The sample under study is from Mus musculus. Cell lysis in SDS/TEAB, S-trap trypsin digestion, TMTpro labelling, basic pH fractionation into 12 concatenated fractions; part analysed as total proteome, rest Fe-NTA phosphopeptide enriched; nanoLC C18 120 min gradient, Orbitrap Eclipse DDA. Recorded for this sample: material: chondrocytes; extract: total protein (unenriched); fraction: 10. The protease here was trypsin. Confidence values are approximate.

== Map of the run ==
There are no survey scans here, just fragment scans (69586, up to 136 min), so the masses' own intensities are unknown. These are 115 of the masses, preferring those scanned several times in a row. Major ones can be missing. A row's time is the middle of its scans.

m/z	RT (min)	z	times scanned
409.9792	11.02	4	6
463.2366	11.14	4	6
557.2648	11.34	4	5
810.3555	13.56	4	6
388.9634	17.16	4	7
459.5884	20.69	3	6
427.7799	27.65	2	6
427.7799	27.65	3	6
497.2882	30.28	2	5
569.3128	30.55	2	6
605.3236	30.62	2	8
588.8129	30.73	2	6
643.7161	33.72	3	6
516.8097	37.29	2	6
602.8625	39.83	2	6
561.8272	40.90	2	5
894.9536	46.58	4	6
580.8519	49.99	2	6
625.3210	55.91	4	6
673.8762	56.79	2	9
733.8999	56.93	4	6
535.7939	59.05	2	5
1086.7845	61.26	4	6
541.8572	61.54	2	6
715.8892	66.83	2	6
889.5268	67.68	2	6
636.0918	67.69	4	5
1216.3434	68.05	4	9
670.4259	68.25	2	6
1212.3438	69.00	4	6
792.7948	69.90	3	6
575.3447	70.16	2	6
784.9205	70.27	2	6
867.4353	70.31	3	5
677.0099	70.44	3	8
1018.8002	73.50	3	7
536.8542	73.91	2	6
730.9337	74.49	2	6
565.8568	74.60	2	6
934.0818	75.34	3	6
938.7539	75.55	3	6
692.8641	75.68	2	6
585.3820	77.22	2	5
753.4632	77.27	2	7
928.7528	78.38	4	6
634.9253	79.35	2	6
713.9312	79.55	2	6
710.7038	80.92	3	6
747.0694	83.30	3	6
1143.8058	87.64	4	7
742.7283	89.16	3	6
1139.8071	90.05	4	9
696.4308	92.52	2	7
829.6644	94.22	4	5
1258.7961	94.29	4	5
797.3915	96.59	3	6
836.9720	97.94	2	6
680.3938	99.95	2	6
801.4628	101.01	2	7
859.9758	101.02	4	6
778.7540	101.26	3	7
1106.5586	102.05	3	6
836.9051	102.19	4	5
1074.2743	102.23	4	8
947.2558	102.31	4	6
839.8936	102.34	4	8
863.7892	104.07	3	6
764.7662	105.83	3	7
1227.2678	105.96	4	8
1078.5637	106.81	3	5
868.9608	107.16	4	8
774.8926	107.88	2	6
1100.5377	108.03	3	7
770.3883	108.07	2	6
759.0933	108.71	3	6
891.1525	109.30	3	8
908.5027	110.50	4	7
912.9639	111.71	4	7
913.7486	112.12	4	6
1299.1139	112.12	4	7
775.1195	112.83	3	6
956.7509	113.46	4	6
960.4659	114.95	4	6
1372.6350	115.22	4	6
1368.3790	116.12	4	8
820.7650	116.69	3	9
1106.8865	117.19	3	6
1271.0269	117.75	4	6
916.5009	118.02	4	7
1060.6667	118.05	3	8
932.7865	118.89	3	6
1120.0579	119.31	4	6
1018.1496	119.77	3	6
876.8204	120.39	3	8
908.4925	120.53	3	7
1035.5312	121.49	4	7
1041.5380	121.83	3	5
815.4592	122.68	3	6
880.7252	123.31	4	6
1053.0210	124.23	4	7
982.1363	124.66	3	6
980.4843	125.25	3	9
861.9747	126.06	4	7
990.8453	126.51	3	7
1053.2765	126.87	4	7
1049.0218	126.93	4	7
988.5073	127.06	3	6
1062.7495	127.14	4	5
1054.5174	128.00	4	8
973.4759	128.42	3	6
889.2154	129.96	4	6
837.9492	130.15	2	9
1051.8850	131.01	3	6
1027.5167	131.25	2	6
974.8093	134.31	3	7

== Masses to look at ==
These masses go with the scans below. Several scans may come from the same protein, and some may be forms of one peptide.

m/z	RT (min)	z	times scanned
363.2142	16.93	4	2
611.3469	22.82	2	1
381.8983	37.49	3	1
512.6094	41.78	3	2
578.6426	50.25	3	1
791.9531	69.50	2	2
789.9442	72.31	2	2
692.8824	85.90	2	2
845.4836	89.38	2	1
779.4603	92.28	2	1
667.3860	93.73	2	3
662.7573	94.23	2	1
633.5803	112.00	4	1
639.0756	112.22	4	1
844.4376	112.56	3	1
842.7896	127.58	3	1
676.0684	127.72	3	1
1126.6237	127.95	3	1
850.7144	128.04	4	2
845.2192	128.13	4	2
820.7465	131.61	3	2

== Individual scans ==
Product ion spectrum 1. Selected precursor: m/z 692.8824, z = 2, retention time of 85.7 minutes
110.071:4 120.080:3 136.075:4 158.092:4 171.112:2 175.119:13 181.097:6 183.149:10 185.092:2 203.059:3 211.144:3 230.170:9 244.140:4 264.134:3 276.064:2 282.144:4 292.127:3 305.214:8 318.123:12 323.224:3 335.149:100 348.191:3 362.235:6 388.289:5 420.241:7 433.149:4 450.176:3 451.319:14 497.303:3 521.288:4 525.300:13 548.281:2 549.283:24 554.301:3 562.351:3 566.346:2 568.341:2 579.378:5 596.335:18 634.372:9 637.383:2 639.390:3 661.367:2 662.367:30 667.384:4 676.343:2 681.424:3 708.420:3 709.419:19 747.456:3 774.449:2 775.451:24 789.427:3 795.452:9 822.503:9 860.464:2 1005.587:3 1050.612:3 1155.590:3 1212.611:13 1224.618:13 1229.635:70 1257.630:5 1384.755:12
Peptide: [+304.2071]-GYALLIDC[+57.0215]R (99%)
Fragment annotation: immonium Y = 136.075, y1-NH3 = 158.092, y1 = 175.119, tag ion = 305.214, y2-NH3 = 318.123, y2 = 335.149, internal-YAL = 348.191, b1 = 362.235, y3-NH3 = 433.149, y3 = 450.176, a2 = 497.303, b2 = 525.300, a3 = 568.341, b3 = 596.335, y5 = 676.343, a4 = 681.424, b4 = 709.419, y6 = 789.427, b5 = 822.503, y7 = 860.464, b7 = 1050.612, p = 1384.755
Another precursor seems to contribute: [+304.2071]-DEILPTTPISEQK[+304.2071], charge 3, m/z 693.73; its peaks: y1 = 451.319, b2 = 549.283, y2 = 579.378, b3 = 662.367, y3 = 708.420, b4 = 775.451, y4 = 795.452, y6 = 1005.587

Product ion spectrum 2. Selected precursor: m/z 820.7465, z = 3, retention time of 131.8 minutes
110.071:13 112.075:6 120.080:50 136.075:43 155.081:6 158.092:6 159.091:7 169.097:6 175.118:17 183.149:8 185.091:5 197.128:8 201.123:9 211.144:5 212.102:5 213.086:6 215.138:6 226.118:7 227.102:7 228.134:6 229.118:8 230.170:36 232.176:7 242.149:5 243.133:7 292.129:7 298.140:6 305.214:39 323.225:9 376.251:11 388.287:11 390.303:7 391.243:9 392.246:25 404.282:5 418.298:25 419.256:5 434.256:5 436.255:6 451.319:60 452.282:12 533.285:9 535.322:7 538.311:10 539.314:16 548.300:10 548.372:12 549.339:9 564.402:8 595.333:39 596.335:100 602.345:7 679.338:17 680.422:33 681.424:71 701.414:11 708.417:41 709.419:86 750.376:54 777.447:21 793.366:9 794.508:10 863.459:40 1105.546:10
Peptide: [+304.2071]-ENMAIIESYGAALMEVVC[+57.0215]R (99%)
Fragment annotation: immonium Y = 136.075, y1-NH3 = 158.092, y1 = 175.118, tag ion = 305.214, b1 = 434.256, y4 = 533.285, b2 = 548.300, b3 = 679.338, b4 = 750.376, y6 = 793.366, b5 = 863.459, y10 = 1105.546

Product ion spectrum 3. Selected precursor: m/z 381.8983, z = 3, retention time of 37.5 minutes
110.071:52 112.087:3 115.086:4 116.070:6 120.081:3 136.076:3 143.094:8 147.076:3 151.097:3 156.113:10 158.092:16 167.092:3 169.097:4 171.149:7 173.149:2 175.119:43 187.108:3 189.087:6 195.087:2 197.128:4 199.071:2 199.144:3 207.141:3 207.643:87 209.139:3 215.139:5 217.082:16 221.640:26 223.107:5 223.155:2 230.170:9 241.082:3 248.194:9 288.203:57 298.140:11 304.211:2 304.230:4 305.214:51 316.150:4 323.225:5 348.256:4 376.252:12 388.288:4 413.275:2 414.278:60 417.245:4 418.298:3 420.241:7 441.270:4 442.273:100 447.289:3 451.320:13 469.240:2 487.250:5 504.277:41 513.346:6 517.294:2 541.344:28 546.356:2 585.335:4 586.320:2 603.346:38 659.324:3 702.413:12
Peptide: [+304.2071]-HVVSEIR (99%)
Fragment annotation: immonium H = 110.071, immonium R-NH3 = 112.087, y1-NH3 = 158.092, internal-VS-H2O = 169.097, internal-VV-CO = 171.149, y1 = 175.119, internal-VS = 187.108, internal-SE-CO = 189.087, internal-SE-H2O = 199.071, internal-VV = 199.144, internal-SE = 217.082, b1++ = 221.640, y2 = 288.203, internal-VSE-H2O = 298.140, tag ion = 305.214, internal-VSE = 316.150, a1 = 414.278, y3 = 417.245, b1 = 442.273, y4-NH3 = 487.250, y4 = 504.277, a2 = 513.346, b2 = 541.344, y5-H2O = 585.335, y5-NH3 = 586.320, y5 = 603.346, y6 = 702.413

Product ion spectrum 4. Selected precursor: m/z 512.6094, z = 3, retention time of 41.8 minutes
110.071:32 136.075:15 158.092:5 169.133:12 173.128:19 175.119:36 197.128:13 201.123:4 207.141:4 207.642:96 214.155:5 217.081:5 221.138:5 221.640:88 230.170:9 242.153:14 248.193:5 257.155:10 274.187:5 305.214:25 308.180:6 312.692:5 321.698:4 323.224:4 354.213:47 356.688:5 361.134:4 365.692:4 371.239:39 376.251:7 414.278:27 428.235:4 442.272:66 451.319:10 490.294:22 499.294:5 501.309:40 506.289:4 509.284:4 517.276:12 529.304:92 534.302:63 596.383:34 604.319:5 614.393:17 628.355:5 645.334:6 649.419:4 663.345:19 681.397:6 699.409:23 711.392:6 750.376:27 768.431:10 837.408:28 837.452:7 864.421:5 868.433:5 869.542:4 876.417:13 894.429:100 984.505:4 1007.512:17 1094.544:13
Peptide: [+304.2071]-HSLGSSEYPVR (99%)
Fragment annotation: immonium H = 110.071, immonium Y = 136.075, y1-NH3 = 158.092, internal-PV-CO = 169.133, internal-SL-CO = 173.128, y1 = 175.119, internal-PV = 197.128, internal-SL = 201.123, internal-SE = 217.081, b1++ = 221.640, y2 = 274.187, tag ion = 305.214, b3-H2O++ = 312.692, b3++ = 321.698, y3-NH3 = 354.213, internal-GSSE = 361.134, y3 = 371.239, a1 = 414.278, b6-H2O++ = 428.235, b1 = 442.272, a2 = 501.309, y4-NH3 = 517.276, b2 = 529.304, y4 = 534.302, a3 = 614.393, y5-H2O = 645.334, y5 = 663.345, b4-H2O = 681.397, b4 = 699.409, y6 = 750.376, b5-H2O = 768.431, y7 = 837.408, y8-H2O = 876.417, y8 = 894.429, b7-H2O = 984.505, y9 = 1007.512, y10 = 1094.544

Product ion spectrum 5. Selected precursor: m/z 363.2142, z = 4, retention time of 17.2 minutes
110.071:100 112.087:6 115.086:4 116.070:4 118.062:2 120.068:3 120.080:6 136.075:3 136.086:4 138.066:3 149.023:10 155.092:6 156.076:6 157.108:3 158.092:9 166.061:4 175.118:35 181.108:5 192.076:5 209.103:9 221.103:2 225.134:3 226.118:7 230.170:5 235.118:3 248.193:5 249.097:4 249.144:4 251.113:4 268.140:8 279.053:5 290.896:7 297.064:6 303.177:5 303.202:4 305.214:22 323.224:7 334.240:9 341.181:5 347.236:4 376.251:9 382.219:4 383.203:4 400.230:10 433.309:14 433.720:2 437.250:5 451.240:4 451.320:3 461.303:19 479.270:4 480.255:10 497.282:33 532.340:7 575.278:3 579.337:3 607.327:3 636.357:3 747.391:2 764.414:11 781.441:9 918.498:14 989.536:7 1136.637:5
Peptide: [+304.2071]-GVAHQRPPQR (99%)
Fragment annotation: immonium H = 110.071, immonium R-NH3 = 112.087, y1-H2O = 157.108, y1-NH3 = 158.092, y1 = 175.118, internal-AH-CO = 181.108, internal-AH = 209.103, internal-PQ = 226.118, y4++ = 249.144, y2 = 303.177, tag ion = 305.214, a1 = 334.240, y3-H2O = 382.219, y3-NH3 = 383.203, y3 = 400.230, a2 = 433.309, y7-NH3++ = 451.240, b2 = 461.303, y4-H2O = 479.270, y4-NH3 = 480.255, y4 = 497.282, b3 = 532.340, y5-NH3 = 636.357, y6-NH3 = 764.414, y6 = 781.441, y7 = 918.498, y8 = 989.536

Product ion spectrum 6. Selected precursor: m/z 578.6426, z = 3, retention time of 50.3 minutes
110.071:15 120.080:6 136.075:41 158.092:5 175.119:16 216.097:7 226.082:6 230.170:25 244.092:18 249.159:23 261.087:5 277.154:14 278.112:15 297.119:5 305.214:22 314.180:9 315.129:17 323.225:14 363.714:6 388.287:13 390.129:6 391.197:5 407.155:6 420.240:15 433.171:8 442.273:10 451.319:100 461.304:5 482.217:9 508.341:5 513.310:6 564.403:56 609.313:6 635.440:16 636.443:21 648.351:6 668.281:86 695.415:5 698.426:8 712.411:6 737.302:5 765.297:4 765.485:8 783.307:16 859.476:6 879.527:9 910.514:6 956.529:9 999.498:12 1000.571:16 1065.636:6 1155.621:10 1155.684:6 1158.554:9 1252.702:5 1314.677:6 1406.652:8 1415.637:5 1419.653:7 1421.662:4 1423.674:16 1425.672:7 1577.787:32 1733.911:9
Peptide: [+304.2071]-DVK[+304.2071]N[+0.9840]GEC[+57.0215]FR (99%)
Fragment annotation: immonium F = 120.080, y1-NH3 = 158.092, y1 = 175.119, tag ion = 305.214, b1 = 420.240, y3 = 482.217, y5 = 668.281, y6-H2O = 765.297, y6 = 783.307, b6 = 1252.702, y8 = 1314.677, p = 1733.911

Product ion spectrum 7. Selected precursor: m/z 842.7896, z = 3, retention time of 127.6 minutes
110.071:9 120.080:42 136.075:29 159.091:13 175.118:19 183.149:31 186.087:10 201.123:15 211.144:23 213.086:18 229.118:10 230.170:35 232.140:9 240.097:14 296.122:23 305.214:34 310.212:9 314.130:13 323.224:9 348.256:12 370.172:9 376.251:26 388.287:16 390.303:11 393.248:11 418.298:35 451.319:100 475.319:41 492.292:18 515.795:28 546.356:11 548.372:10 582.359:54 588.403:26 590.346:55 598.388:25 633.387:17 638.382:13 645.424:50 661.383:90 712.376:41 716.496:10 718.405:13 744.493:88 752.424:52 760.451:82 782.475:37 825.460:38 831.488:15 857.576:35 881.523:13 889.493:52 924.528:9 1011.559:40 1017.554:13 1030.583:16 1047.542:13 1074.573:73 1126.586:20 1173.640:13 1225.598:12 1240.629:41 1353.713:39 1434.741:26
Peptide: [+304.2071]-LGDAVEQGVINN[+0.9840]SVLGYFIGR (98%)
Fragment annotation: immonium F = 120.080, immonium Y = 136.075, y1 = 175.118, internal-QG = 186.087, internal-VE-CO = 201.123, internal-VE = 229.118, y2 = 232.140, tag ion = 305.214, a1 = 390.303, b1 = 418.298, b2 = 475.319, y4 = 492.292, b3 = 590.346, a4 = 633.387, b4 = 661.383, y6 = 712.376, b5 = 760.451, y7 = 825.460, b6 = 889.493, y8 = 924.528, y9 = 1011.559, b7 = 1017.554, b8 = 1074.573, y10 = 1126.586, b9 = 1173.640, y11 = 1240.629, y12 = 1353.713

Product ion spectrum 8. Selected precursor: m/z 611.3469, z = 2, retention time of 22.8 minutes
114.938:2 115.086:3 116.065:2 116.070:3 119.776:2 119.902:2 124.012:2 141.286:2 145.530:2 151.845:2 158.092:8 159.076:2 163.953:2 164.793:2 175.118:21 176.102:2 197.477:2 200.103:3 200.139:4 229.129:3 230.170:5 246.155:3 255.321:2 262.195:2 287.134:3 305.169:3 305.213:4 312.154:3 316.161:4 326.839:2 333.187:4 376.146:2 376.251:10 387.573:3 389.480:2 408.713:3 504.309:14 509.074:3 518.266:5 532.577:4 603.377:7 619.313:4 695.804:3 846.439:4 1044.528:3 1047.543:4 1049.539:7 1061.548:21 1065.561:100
Peptide: [+304.2071]-AQVTGQSAR (99%)
Fragment annotation: y1-NH3 = 158.092, y1 = 175.118, y2-NH3 = 229.129, y2 = 246.155, internal-TGQ = 287.134, tag ion = 305.213, y3-NH3 = 316.161, y3 = 333.187, b1 = 376.251, b2 = 504.309, y5 = 518.266, b3 = 603.377, y6 = 619.313, y8 = 846.439

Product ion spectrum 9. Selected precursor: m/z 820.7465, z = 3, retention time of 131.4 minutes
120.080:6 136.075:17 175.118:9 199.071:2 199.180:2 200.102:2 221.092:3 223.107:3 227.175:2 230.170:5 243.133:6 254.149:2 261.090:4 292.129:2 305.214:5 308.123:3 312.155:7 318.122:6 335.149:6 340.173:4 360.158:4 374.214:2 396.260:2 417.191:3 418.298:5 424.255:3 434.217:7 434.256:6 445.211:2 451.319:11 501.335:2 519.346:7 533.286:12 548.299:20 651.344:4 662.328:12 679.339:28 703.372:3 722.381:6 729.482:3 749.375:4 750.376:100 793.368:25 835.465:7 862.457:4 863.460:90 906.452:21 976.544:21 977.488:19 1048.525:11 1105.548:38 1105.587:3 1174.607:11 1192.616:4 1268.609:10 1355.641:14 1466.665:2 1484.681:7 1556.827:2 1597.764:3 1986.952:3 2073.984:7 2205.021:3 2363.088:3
The same precursor as scan 2 and at about the same time. Recurring here: scan 2's b2, b3, b4, b5, y1, y4, y6 and y10.
Peptide: [+304.2071]-ENMAIIESYGAALMEVVC[+57.0215]R (99%)
Fragment annotation: immonium Y = 136.075, y1 = 175.118, internal-II-CO = 199.180, internal-GAA = 200.102, internal-YG = 221.092, internal-II = 227.175, internal-IE = 243.133, internal-ME = 261.090, internal-YGA = 292.129, tag ion = 305.214, internal-SYG = 308.123, y2-NH3 = 318.122, y2 = 335.149, internal-MEV = 360.158, y3-NH3 = 417.191, y3 = 434.217, b1 = 434.256, internal-ALME = 445.211, y4 = 533.286, b2 = 548.299, a3 = 651.344, y5 = 662.328, b3 = 679.339, a4 = 722.381, b4 = 750.376, y6 = 793.368, a5 = 835.465, b5 = 863.460, y7 = 906.452, b6 = 976.544, y8 = 977.488, y9 = 1048.525, y10 = 1105.548, b7 = 1105.587, b8-H2O = 1174.607, b8 = 1192.616, y11 = 1268.609, y12 = 1355.641, y13-H2O = 1466.665, y13 = 1484.681, y14 = 1597.764

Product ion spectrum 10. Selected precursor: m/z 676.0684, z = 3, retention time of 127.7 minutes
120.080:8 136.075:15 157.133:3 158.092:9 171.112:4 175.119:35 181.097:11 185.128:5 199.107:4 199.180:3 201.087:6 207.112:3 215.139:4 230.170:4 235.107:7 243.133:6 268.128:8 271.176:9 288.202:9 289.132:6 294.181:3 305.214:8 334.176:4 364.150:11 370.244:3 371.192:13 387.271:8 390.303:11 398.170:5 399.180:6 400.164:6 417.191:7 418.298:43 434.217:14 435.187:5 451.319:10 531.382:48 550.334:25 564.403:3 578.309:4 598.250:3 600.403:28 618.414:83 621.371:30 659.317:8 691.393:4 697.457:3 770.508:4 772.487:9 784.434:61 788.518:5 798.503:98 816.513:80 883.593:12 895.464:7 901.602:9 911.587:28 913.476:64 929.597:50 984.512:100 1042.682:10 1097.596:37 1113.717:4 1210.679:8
Peptide: [+304.2071]-IISPTLLAEYAYVLR (99%)
Fragment annotation: immonium Y = 136.075, internal-LA-CO = 157.133, y1-NH3 = 158.092, internal-PT-CO = 171.112, y1 = 175.119, internal-PT-H2O = 181.097, internal-LA = 185.128, internal-PT = 199.107, internal-AE = 201.087, internal-YA-CO = 207.112, internal-TL = 215.139, internal-YA = 235.107, y2-NH3 = 271.176, y2 = 288.202, tag ion = 305.214, internal-AYV = 334.176, internal-AEY = 364.150, y3-NH3 = 370.244, y3 = 387.271, a1 = 390.303, internal-YAY = 398.170, b1 = 418.298, internal-AEYA = 435.187, b2 = 531.382, y4 = 550.334, b3-H2O = 600.403, b3 = 618.414, y5 = 621.371, b4-H2O = 697.457, y6 = 784.434, a5 = 788.518, b5-H2O = 798.503, b5 = 816.513, y7-H2O = 895.464, a6 = 901.602, b6-H2O = 911.587, y7 = 913.476, b6 = 929.597, y8 = 984.512, b7 = 1042.682, y9 = 1097.596, b8 = 1113.717, y10 = 1210.679

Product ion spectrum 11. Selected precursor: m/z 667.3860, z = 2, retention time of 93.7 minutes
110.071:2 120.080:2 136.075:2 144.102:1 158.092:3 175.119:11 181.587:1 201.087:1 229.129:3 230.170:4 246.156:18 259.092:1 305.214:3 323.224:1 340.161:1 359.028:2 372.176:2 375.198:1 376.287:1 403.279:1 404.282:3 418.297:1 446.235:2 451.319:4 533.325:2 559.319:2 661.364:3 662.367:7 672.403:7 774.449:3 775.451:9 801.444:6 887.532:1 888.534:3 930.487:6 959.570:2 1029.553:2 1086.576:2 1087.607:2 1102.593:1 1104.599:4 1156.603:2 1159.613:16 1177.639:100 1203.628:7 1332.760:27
Peptide: [+304.2071]-VEELLAEAR (99%)
Fragment annotation: y1-NH3 = 158.092, y1 = 175.119, y2-NH3 = 229.129, y2 = 246.156, tag ion = 305.214, internal-EEL = 372.176, y3 = 375.198, a1 = 376.287, b1 = 404.282, y4 = 446.235, b2 = 533.325, y5 = 559.319, b3 = 662.367, y6 = 672.403, b4 = 775.451, y7 = 801.444, b5 = 888.534, y8 = 930.487, b6 = 959.570

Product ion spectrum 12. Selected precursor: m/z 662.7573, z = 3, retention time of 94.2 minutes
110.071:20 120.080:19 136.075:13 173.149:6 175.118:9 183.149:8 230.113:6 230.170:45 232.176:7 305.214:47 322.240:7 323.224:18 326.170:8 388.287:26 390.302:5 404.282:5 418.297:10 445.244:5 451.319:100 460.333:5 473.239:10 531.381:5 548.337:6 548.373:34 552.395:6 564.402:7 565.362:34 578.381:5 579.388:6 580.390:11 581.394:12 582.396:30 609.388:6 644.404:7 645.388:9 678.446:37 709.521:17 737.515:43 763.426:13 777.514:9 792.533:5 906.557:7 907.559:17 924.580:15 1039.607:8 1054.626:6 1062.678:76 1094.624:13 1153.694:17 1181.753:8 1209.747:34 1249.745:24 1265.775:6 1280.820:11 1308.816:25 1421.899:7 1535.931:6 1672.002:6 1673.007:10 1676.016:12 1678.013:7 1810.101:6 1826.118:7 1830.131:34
Peptide: [+304.2071]-K[+304.2071]PIDFVLNK[+304.2071] (99%)
Fragment annotation: immonium F = 120.080, tag ion = 305.214, internal-PID = 326.170, y1 = 451.319, internal-PIDF = 473.239, y2-NH3 = 548.337, y2 = 565.362, y3 = 678.446, a1 = 709.521, b1 = 737.515, y4 = 777.514, y5-NH3 = 907.559, y5 = 924.580, y6 = 1039.607, b4 = 1062.678, a5 = 1181.753, b5 = 1209.747, y8 = 1249.745, a6 = 1280.820, b6 = 1308.816, b7 = 1421.899, b8 = 1535.931

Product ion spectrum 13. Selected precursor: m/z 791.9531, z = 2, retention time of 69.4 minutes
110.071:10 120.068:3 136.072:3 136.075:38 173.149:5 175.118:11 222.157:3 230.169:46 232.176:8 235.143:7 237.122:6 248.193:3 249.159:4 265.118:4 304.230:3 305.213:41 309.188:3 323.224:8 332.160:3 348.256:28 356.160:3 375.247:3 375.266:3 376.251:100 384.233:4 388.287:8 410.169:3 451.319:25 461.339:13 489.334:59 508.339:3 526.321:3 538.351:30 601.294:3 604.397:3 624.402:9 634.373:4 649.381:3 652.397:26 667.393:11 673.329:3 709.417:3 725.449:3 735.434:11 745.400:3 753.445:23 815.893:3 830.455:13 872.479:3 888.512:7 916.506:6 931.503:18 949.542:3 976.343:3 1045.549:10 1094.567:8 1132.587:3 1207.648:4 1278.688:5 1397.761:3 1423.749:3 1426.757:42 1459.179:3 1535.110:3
Peptide: [+304.2071]-ALYTYESK[+304.2071] (99%)
Fragment annotation: immonium Y = 136.075, internal-YT-CO = 237.122, internal-YT = 265.118, tag ion = 305.213, a1 = 348.256, b1 = 376.251, y1 = 451.319, a2 = 461.339, b2 = 489.334, y2 = 538.351, a3 = 624.402, y3-H2O = 649.381, b3 = 652.397, y3 = 667.393, a4 = 725.449, b4-H2O = 735.434, b4 = 753.445, y4 = 830.455, a5 = 888.512, b5 = 916.506, y5 = 931.503, b6 = 1045.549, y6 = 1094.567, b7 = 1132.587, y7 = 1207.648

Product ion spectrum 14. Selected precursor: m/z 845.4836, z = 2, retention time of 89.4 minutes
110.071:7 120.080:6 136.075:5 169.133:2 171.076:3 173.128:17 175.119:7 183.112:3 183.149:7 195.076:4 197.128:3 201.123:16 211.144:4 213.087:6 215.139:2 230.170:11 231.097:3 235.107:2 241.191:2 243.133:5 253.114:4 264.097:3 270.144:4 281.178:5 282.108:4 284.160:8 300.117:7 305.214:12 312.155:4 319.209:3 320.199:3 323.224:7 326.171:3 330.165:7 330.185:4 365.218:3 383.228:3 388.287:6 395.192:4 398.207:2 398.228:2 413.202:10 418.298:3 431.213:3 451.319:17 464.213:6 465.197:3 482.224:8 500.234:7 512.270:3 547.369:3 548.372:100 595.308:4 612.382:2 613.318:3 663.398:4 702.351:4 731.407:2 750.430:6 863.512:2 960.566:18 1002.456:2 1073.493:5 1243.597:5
Peptide: SLETSLVPLSDPK[+304.2071] (99%)
Fragment annotation: internal-VP-CO = 169.133, a2 = 173.128, b2-H2O = 183.112, internal-PL-CO = 183.149, internal-VP = 197.128, b2 = 201.123, internal-PL = 211.144, internal-DP = 213.087, internal-LE-CO = 215.139, internal-ET = 231.097, internal-LE = 243.133, internal-SDP-H2O = 282.108, internal-SDP = 300.117, tag ion = 305.214, b3-H2O = 312.155, b3 = 330.165, b4-H2O = 413.202, b4 = 431.213, y1 = 451.319, b5-H2O = 500.234, y2 = 548.372, b6-H2O = 613.318, y3 = 663.398, y4 = 750.430, y5 = 863.512, y6 = 960.566

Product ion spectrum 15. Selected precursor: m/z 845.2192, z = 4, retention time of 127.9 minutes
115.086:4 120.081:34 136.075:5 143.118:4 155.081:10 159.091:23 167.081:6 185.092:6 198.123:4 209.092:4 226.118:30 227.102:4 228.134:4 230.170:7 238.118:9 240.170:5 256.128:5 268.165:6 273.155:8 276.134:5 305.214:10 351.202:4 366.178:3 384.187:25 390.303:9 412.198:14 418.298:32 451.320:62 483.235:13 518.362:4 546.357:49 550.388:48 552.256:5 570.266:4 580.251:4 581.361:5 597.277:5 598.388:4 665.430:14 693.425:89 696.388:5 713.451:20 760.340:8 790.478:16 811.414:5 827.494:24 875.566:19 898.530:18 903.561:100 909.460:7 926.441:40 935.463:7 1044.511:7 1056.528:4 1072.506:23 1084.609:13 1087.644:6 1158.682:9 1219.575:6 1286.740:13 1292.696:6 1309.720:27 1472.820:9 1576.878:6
Peptide: [+304.2071]-LQFPLPSAQWSLEPGIPQWANYVK[+304.2071] (99%)
Fragment annotation: immonium F = 120.081, immonium Y = 136.075, internal-PG = 155.081, immonium W = 159.091, internal-PS-H2O = 167.081, internal-PS = 185.092, internal-PQ-CO = 198.123, internal-EP-H2O = 209.092, internal-PQ = 226.118, internal-EP = 227.102, internal-PSA-H2O = 238.118, internal-PSA = 256.128, internal-PGI = 268.165, internal-QF = 276.134, tag ion = 305.214, internal-PSAQ = 384.187, a1 = 390.303, internal-PQW = 412.198, b1 = 418.298, y1 = 451.320, internal-PQWA = 483.235, a2 = 518.362, b2 = 546.357, y2 = 550.388, internal-PSAQW = 570.266, internal-PQWAN = 597.277, a3 = 665.430, b3 = 693.425, y3 = 713.451, internal-PQWANY = 760.340, b4 = 790.478, y4 = 827.494, a5 = 875.566, y5 = 898.530, b5 = 903.561, y6 = 1084.609, b7 = 1087.644, b8 = 1158.682, b9 = 1286.740, y8-NH3 = 1292.696, y8 = 1309.720, b10 = 1472.820, y11 = 1576.878

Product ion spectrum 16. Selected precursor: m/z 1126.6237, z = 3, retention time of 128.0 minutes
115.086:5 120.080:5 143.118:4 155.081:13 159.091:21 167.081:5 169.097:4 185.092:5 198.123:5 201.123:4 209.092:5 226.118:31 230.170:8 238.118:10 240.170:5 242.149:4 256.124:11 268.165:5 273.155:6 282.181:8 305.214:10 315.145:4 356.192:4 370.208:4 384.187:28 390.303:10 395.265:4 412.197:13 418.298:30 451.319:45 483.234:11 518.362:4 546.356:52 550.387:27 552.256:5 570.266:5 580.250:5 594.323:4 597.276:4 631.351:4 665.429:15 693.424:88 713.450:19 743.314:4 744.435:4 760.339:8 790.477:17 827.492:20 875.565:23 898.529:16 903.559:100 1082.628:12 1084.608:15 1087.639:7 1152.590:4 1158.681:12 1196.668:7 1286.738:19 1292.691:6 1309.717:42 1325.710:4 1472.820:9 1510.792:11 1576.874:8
The same neutral mass as scan 15, in a different charge state and at about the same time. The peaks in common include that scan's y1, y2, y3, y4, y5, y6, y8 and y11.
Peptide: [+304.2071]-LQFPLPSAQWSLEPGIPQWANYVK[+304.2071] (99%)
Fragment annotation: immonium F = 120.080, internal-PG = 155.081, immonium W = 159.091, internal-PS-H2O = 167.081, internal-PS = 185.092, internal-PQ-CO = 198.123, internal-SL = 201.123, internal-PQ = 226.118, internal-PGI = 268.165, tag ion = 305.214, internal-QW = 315.145, internal-PSAQ = 384.187, a1 = 390.303, internal-PQW = 412.197, b1 = 418.298, y1 = 451.319, internal-PQWA = 483.234, a2 = 518.362, b2 = 546.356, y2 = 550.387, internal-PSAQW = 570.266, internal-PLPSAQ = 594.323, internal-PQWAN = 597.276, a3 = 665.429, b3 = 693.424, y3 = 713.450, internal-PQWANY = 760.339, b4 = 790.477, y4 = 827.492, a5 = 875.565, y5 = 898.529, b5 = 903.559, y6 = 1084.608, b7 = 1087.639, b8 = 1158.681, b9 = 1286.738, y8-NH3 = 1292.691, y8 = 1309.717, b10 = 1472.820, y11 = 1576.874

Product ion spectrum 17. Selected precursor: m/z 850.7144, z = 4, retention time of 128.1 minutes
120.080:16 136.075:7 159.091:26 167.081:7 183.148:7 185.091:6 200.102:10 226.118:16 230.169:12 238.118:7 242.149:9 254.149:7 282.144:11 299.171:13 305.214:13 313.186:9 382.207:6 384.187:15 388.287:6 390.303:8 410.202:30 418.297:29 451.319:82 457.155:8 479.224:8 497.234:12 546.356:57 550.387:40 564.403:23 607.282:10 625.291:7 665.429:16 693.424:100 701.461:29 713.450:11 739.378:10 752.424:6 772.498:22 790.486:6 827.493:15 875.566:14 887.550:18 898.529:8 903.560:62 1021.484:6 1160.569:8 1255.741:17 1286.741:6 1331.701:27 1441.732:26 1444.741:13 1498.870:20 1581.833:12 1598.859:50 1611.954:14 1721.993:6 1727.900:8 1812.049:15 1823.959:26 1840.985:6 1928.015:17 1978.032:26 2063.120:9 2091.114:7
Compared with scan 16, this peptide measures about 21.98 Da heavier. Recurring here: that scan's b3, b5, b9, y1, y2, y3, y4 and y5.
Peptide: [+304.2071]-LQFPLPSAQWSLEPGIPQWANYVK[+304.2071] with a sodium ion in place of a proton (+21.982 Da); the site is not settled (90%)
Fragment annotation: immonium F = 120.080, immonium Y = 136.075, immonium W = 159.091, internal-PS-H2O = 167.081, internal-PS = 185.091, internal-AQ = 200.102, internal-PQ = 226.118, tag ion = 305.214, internal-PSAQ = 384.187, a1 = 390.303, b1 = 418.297, y1 = 451.319, b2 = 546.356, y2 = 550.387, a3 = 665.429, b3 = 693.424, y3 = 713.450, y4 = 827.493, a5 = 875.566, y5 = 898.529, b5 = 903.560, b9 = 1286.741, y12 = 1727.900, b13 = 1823.959, y13 = 1840.985, y14 = 1928.015, b15 = 1978.032, a16 = 2063.120, b16 = 2091.114

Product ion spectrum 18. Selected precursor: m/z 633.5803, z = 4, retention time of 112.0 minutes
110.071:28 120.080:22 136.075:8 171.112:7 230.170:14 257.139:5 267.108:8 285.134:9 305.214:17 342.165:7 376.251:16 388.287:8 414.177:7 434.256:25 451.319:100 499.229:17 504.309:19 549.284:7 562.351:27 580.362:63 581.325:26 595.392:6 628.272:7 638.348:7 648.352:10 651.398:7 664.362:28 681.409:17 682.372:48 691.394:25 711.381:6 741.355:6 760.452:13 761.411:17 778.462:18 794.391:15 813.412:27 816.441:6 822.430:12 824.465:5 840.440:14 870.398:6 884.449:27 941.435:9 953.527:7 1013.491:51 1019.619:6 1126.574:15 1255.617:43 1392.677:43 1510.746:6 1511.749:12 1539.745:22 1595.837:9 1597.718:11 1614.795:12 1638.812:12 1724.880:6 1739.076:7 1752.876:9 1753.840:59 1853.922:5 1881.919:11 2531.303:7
Peptide: [+304.2071]-EFTMAEIEHFVDPTEK[+304.2071] (99%)
Fragment annotation: immonium H = 110.071, immonium F = 120.080, internal-HF-CO = 257.139, internal-EH = 267.108, internal-HF = 285.134, tag ion = 305.214, internal-EHF = 414.177, b1 = 434.256, y1 = 451.319, internal-HFVD = 499.229, y2-H2O = 562.351, y2 = 580.362, b2 = 581.325, b3-H2O = 664.362, y3 = 681.409, b3 = 682.372, y4-H2O = 760.452, y4 = 778.462, b4 = 813.412, b5 = 884.449, b6 = 1013.491, b7 = 1126.574, b8 = 1255.617, b9 = 1392.677, a10 = 1511.749, b10 = 1539.745, b11 = 1638.812, b12 = 1753.840, p = 2531.303

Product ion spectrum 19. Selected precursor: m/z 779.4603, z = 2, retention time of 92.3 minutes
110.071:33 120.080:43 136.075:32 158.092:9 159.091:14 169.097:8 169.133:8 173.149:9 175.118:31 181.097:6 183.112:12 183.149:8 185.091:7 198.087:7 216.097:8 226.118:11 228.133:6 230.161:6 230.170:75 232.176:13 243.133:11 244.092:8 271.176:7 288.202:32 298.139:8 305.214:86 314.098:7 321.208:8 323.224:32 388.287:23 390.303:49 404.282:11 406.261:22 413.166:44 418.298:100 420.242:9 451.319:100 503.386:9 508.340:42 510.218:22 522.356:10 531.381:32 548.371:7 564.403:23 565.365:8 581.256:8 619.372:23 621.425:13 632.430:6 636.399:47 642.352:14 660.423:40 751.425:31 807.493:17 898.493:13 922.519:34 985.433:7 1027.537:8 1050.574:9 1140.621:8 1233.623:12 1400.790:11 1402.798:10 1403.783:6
Peptide: [+304.2071]-LLEFN[+0.9840]QGK[+304.2071] (99%)
Fragment annotation: immonium F = 120.080, internal-N[+0.9840]Q-CO = 216.097, internal-LE = 243.133, internal-N[+0.9840]Q = 244.092, tag ion = 305.214, a1 = 390.303, b1 = 418.298, y1 = 451.319, a2 = 503.386, y2 = 508.340, b2 = 531.381, y3-NH3 = 619.372, a3 = 632.430, y3 = 636.399, b3 = 660.423, y4 = 751.425, b4 = 807.493, y5 = 898.493, b5 = 922.519, y6 = 1027.537, b6 = 1050.574, y7 = 1140.621

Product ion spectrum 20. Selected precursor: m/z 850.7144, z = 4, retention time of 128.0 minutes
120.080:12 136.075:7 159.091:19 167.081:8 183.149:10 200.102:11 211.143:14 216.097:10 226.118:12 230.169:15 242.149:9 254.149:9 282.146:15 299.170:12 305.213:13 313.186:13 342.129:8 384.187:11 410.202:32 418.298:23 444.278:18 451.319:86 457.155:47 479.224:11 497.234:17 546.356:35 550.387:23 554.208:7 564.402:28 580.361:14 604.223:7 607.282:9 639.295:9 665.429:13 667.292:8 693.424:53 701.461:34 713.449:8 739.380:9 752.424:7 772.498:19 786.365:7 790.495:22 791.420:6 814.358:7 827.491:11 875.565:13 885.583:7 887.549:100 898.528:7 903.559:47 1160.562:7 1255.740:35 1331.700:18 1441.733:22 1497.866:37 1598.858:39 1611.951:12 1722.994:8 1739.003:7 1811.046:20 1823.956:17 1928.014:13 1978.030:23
The same precursor as scan 17 and at about the same time. The peaks in common include that scan's b13, b15, y1, y2, y3, y4, y5 and y14.
Peptide: [+304.2071]-LQFPLPSAQWSLEPGIPQWANYVK[+304.2071] with a sodium ion in place of a proton (+21.982 Da); the site is not settled (90%)
Fragment annotation: immonium F = 120.080, immonium Y = 136.075, immonium W = 159.091, tag ion = 305.213, internal-PSAQ = 384.187, b1 = 418.298, y1 = 451.319, b2 = 546.356, y2 = 550.387, a3 = 665.429, b3 = 693.424, y3 = 713.449, y4 = 827.491, a5 = 875.565, y5 = 898.528, b5 = 903.559, b13 = 1823.956, y14 = 1928.014, b15 = 1978.030

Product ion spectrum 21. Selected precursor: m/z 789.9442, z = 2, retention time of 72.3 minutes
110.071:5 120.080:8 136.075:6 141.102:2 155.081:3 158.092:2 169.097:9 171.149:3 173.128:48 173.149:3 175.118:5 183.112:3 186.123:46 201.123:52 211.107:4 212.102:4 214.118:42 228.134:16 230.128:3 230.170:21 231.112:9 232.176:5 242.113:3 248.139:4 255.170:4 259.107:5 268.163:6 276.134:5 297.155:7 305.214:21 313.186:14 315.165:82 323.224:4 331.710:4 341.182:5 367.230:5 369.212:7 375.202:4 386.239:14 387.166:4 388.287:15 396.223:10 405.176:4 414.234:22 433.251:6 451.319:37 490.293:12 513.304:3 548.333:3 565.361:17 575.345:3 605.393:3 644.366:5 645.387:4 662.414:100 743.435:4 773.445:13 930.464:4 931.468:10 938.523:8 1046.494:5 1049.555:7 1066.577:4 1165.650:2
Peptide: TVNVVQFEPNK[+304.2071] (99%)
Fragment annotation: immonium F = 120.080, a2 = 173.128, b2-H2O = 183.112, internal-VN-CO = 186.123, b2 = 201.123, internal-PN = 212.102, internal-VN = 214.118, internal-VQ = 228.134, internal-QF-CO = 248.139, internal-QF = 276.134, b3-H2O = 297.155, tag ion = 305.214, internal-VNV = 313.186, b3 = 315.165, internal-VQF = 375.202, a4 = 386.239, internal-QFE-H2O = 387.166, b4-H2O = 396.223, internal-QFE = 405.176, b4 = 414.234, y1 = 451.319, b5 = 513.304, y2-NH3 = 548.333, y2 = 565.361, y3-NH3 = 645.387, y3 = 662.414, y4-H2O = 773.445, y5 = 938.523, y6-NH3 = 1049.555, y6 = 1066.577, y7 = 1165.650

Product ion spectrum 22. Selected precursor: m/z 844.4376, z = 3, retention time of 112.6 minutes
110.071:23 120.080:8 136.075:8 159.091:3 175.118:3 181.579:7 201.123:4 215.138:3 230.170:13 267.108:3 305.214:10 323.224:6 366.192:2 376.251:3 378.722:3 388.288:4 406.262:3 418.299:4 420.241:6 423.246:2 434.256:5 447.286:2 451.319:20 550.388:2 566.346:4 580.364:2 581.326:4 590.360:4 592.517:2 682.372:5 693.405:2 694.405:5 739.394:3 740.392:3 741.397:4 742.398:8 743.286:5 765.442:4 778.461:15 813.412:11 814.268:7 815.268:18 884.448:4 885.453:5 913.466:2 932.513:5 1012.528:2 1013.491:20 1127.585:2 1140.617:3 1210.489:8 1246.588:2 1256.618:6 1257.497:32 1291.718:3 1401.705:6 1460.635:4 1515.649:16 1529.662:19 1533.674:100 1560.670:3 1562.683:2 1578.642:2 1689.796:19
Same neutral mass as scan 18, in a different charge state. Recurring here: scan 18's b2, b3, b4, b5, b6, y1, y2 and y4.
Peptide: [+304.2071]-EFTMAEIEHFVDPTEK[+304.2071] (99%)
Fragment annotation: immonium H = 110.071, immonium F = 120.080, tag ion = 305.214, a1 = 406.262, b1 = 434.256, y1 = 451.319, y2 = 580.364, b2 = 581.326, b3 = 682.372, y4 = 778.461, b4 = 813.412, b5 = 884.448, b6 = 1013.491

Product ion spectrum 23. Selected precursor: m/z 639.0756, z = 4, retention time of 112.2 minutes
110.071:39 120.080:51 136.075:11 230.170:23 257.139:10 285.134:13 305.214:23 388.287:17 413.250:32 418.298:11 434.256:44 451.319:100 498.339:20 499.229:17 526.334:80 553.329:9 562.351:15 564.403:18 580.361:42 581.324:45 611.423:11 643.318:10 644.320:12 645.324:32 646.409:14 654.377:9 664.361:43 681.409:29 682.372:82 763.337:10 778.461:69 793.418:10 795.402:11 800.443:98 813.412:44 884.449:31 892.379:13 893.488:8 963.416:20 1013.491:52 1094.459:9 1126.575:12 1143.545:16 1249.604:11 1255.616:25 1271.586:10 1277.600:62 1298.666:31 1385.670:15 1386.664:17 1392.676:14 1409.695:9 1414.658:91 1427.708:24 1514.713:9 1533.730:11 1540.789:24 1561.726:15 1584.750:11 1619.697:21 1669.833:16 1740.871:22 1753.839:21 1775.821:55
Peptide: none found

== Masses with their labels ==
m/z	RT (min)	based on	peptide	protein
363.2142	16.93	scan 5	[+304.2071]-GVAHQRPPQR	Nup205
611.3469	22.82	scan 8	[+304.2071]-AQVTGQSAR	Gars1
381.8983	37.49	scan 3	[+304.2071]-HVVSEIR	Galk1
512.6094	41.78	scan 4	[+304.2071]-HSLGSSEYPVR	Galk1
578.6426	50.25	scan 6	[+304.2071]-DVK[+304.2071]N[+0.9840]GEC[+57.0215]FR	Gars1
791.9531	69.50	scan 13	[+304.2071]-ALYTYESK[+304.2071]	Nup205
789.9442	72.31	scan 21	TVNVVQFEPNK[+304.2071]	Gars1
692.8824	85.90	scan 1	[+304.2071]-GYALLIDC[+57.0215]R	Galk1
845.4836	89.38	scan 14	SLETSLVPLSDPK[+304.2071]	Galk1
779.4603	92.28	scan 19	[+304.2071]-LLEFN[+0.9840]QGK[+304.2071]	Gars1
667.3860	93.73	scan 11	[+304.2071]-VEELLAEAR	Galk1
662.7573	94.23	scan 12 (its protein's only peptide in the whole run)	[+304.2071]-K[+304.2071]PIDFVLNK[+304.2071]	Znf800 (rests on one peptide)
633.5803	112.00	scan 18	[+304.2071]-EFTMAEIEHFVDPTEK[+304.2071]	Gars1
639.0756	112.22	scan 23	unknown	-
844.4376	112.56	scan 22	[+304.2071]-EFTMAEIEHFVDPTEK[+304.2071]	Gars1
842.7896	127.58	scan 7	[+304.2071]-LGDAVEQGVINN[+0.9840]SVLGYFIGR	Gars1
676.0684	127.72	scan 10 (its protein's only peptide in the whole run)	[+304.2071]-IISPTLLAEYAYVLR	Mettl1 (rests on one peptide)
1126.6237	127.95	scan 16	[+304.2071]-LQFPLPSAQWSLEPGIPQWANYVK[+304.2071]	Galk1
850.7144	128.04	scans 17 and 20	[+304.2071]-LQFPLPSAQWSLEPGIPQWANYVK[+304.2071] with a sodium ion in place of a proton (+21.982 Da) (unlocalised)	Galk1
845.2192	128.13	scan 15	[+304.2071]-LQFPLPSAQWSLEPGIPQWANYVK[+304.2071]	Galk1
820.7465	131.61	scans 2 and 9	[+304.2071]-ENMAIIESYGAALMEVVC[+57.0215]R	Nup205

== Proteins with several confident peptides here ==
- Scans 1, 3, 4, 11, 14, 15, 16, 17 and 20: 6 peptides of Galactokinase (Galk1, Q9R0N0). These scans cover residues 9-17, 88-111, 196-217, 229-239 and 280-286 of its 392 residues.
- Scans 2, 5, 9 and 13: 3 peptides of Nucleoporin 205 (Nup205, B9EJ54). These scans cover residues 481-490, 1465-1483 and 1549-1556 of its 2008 residues.
- Scans 6, 7, 8, 18, 19, 21 and 22: 6 peptides of Glycine--tRNA ligase (Gars1, Q9CZD3). These scans cover residues 195-203, 301-308, 335-350, 370-378, 382-402 and 481-491 of its 729 residues.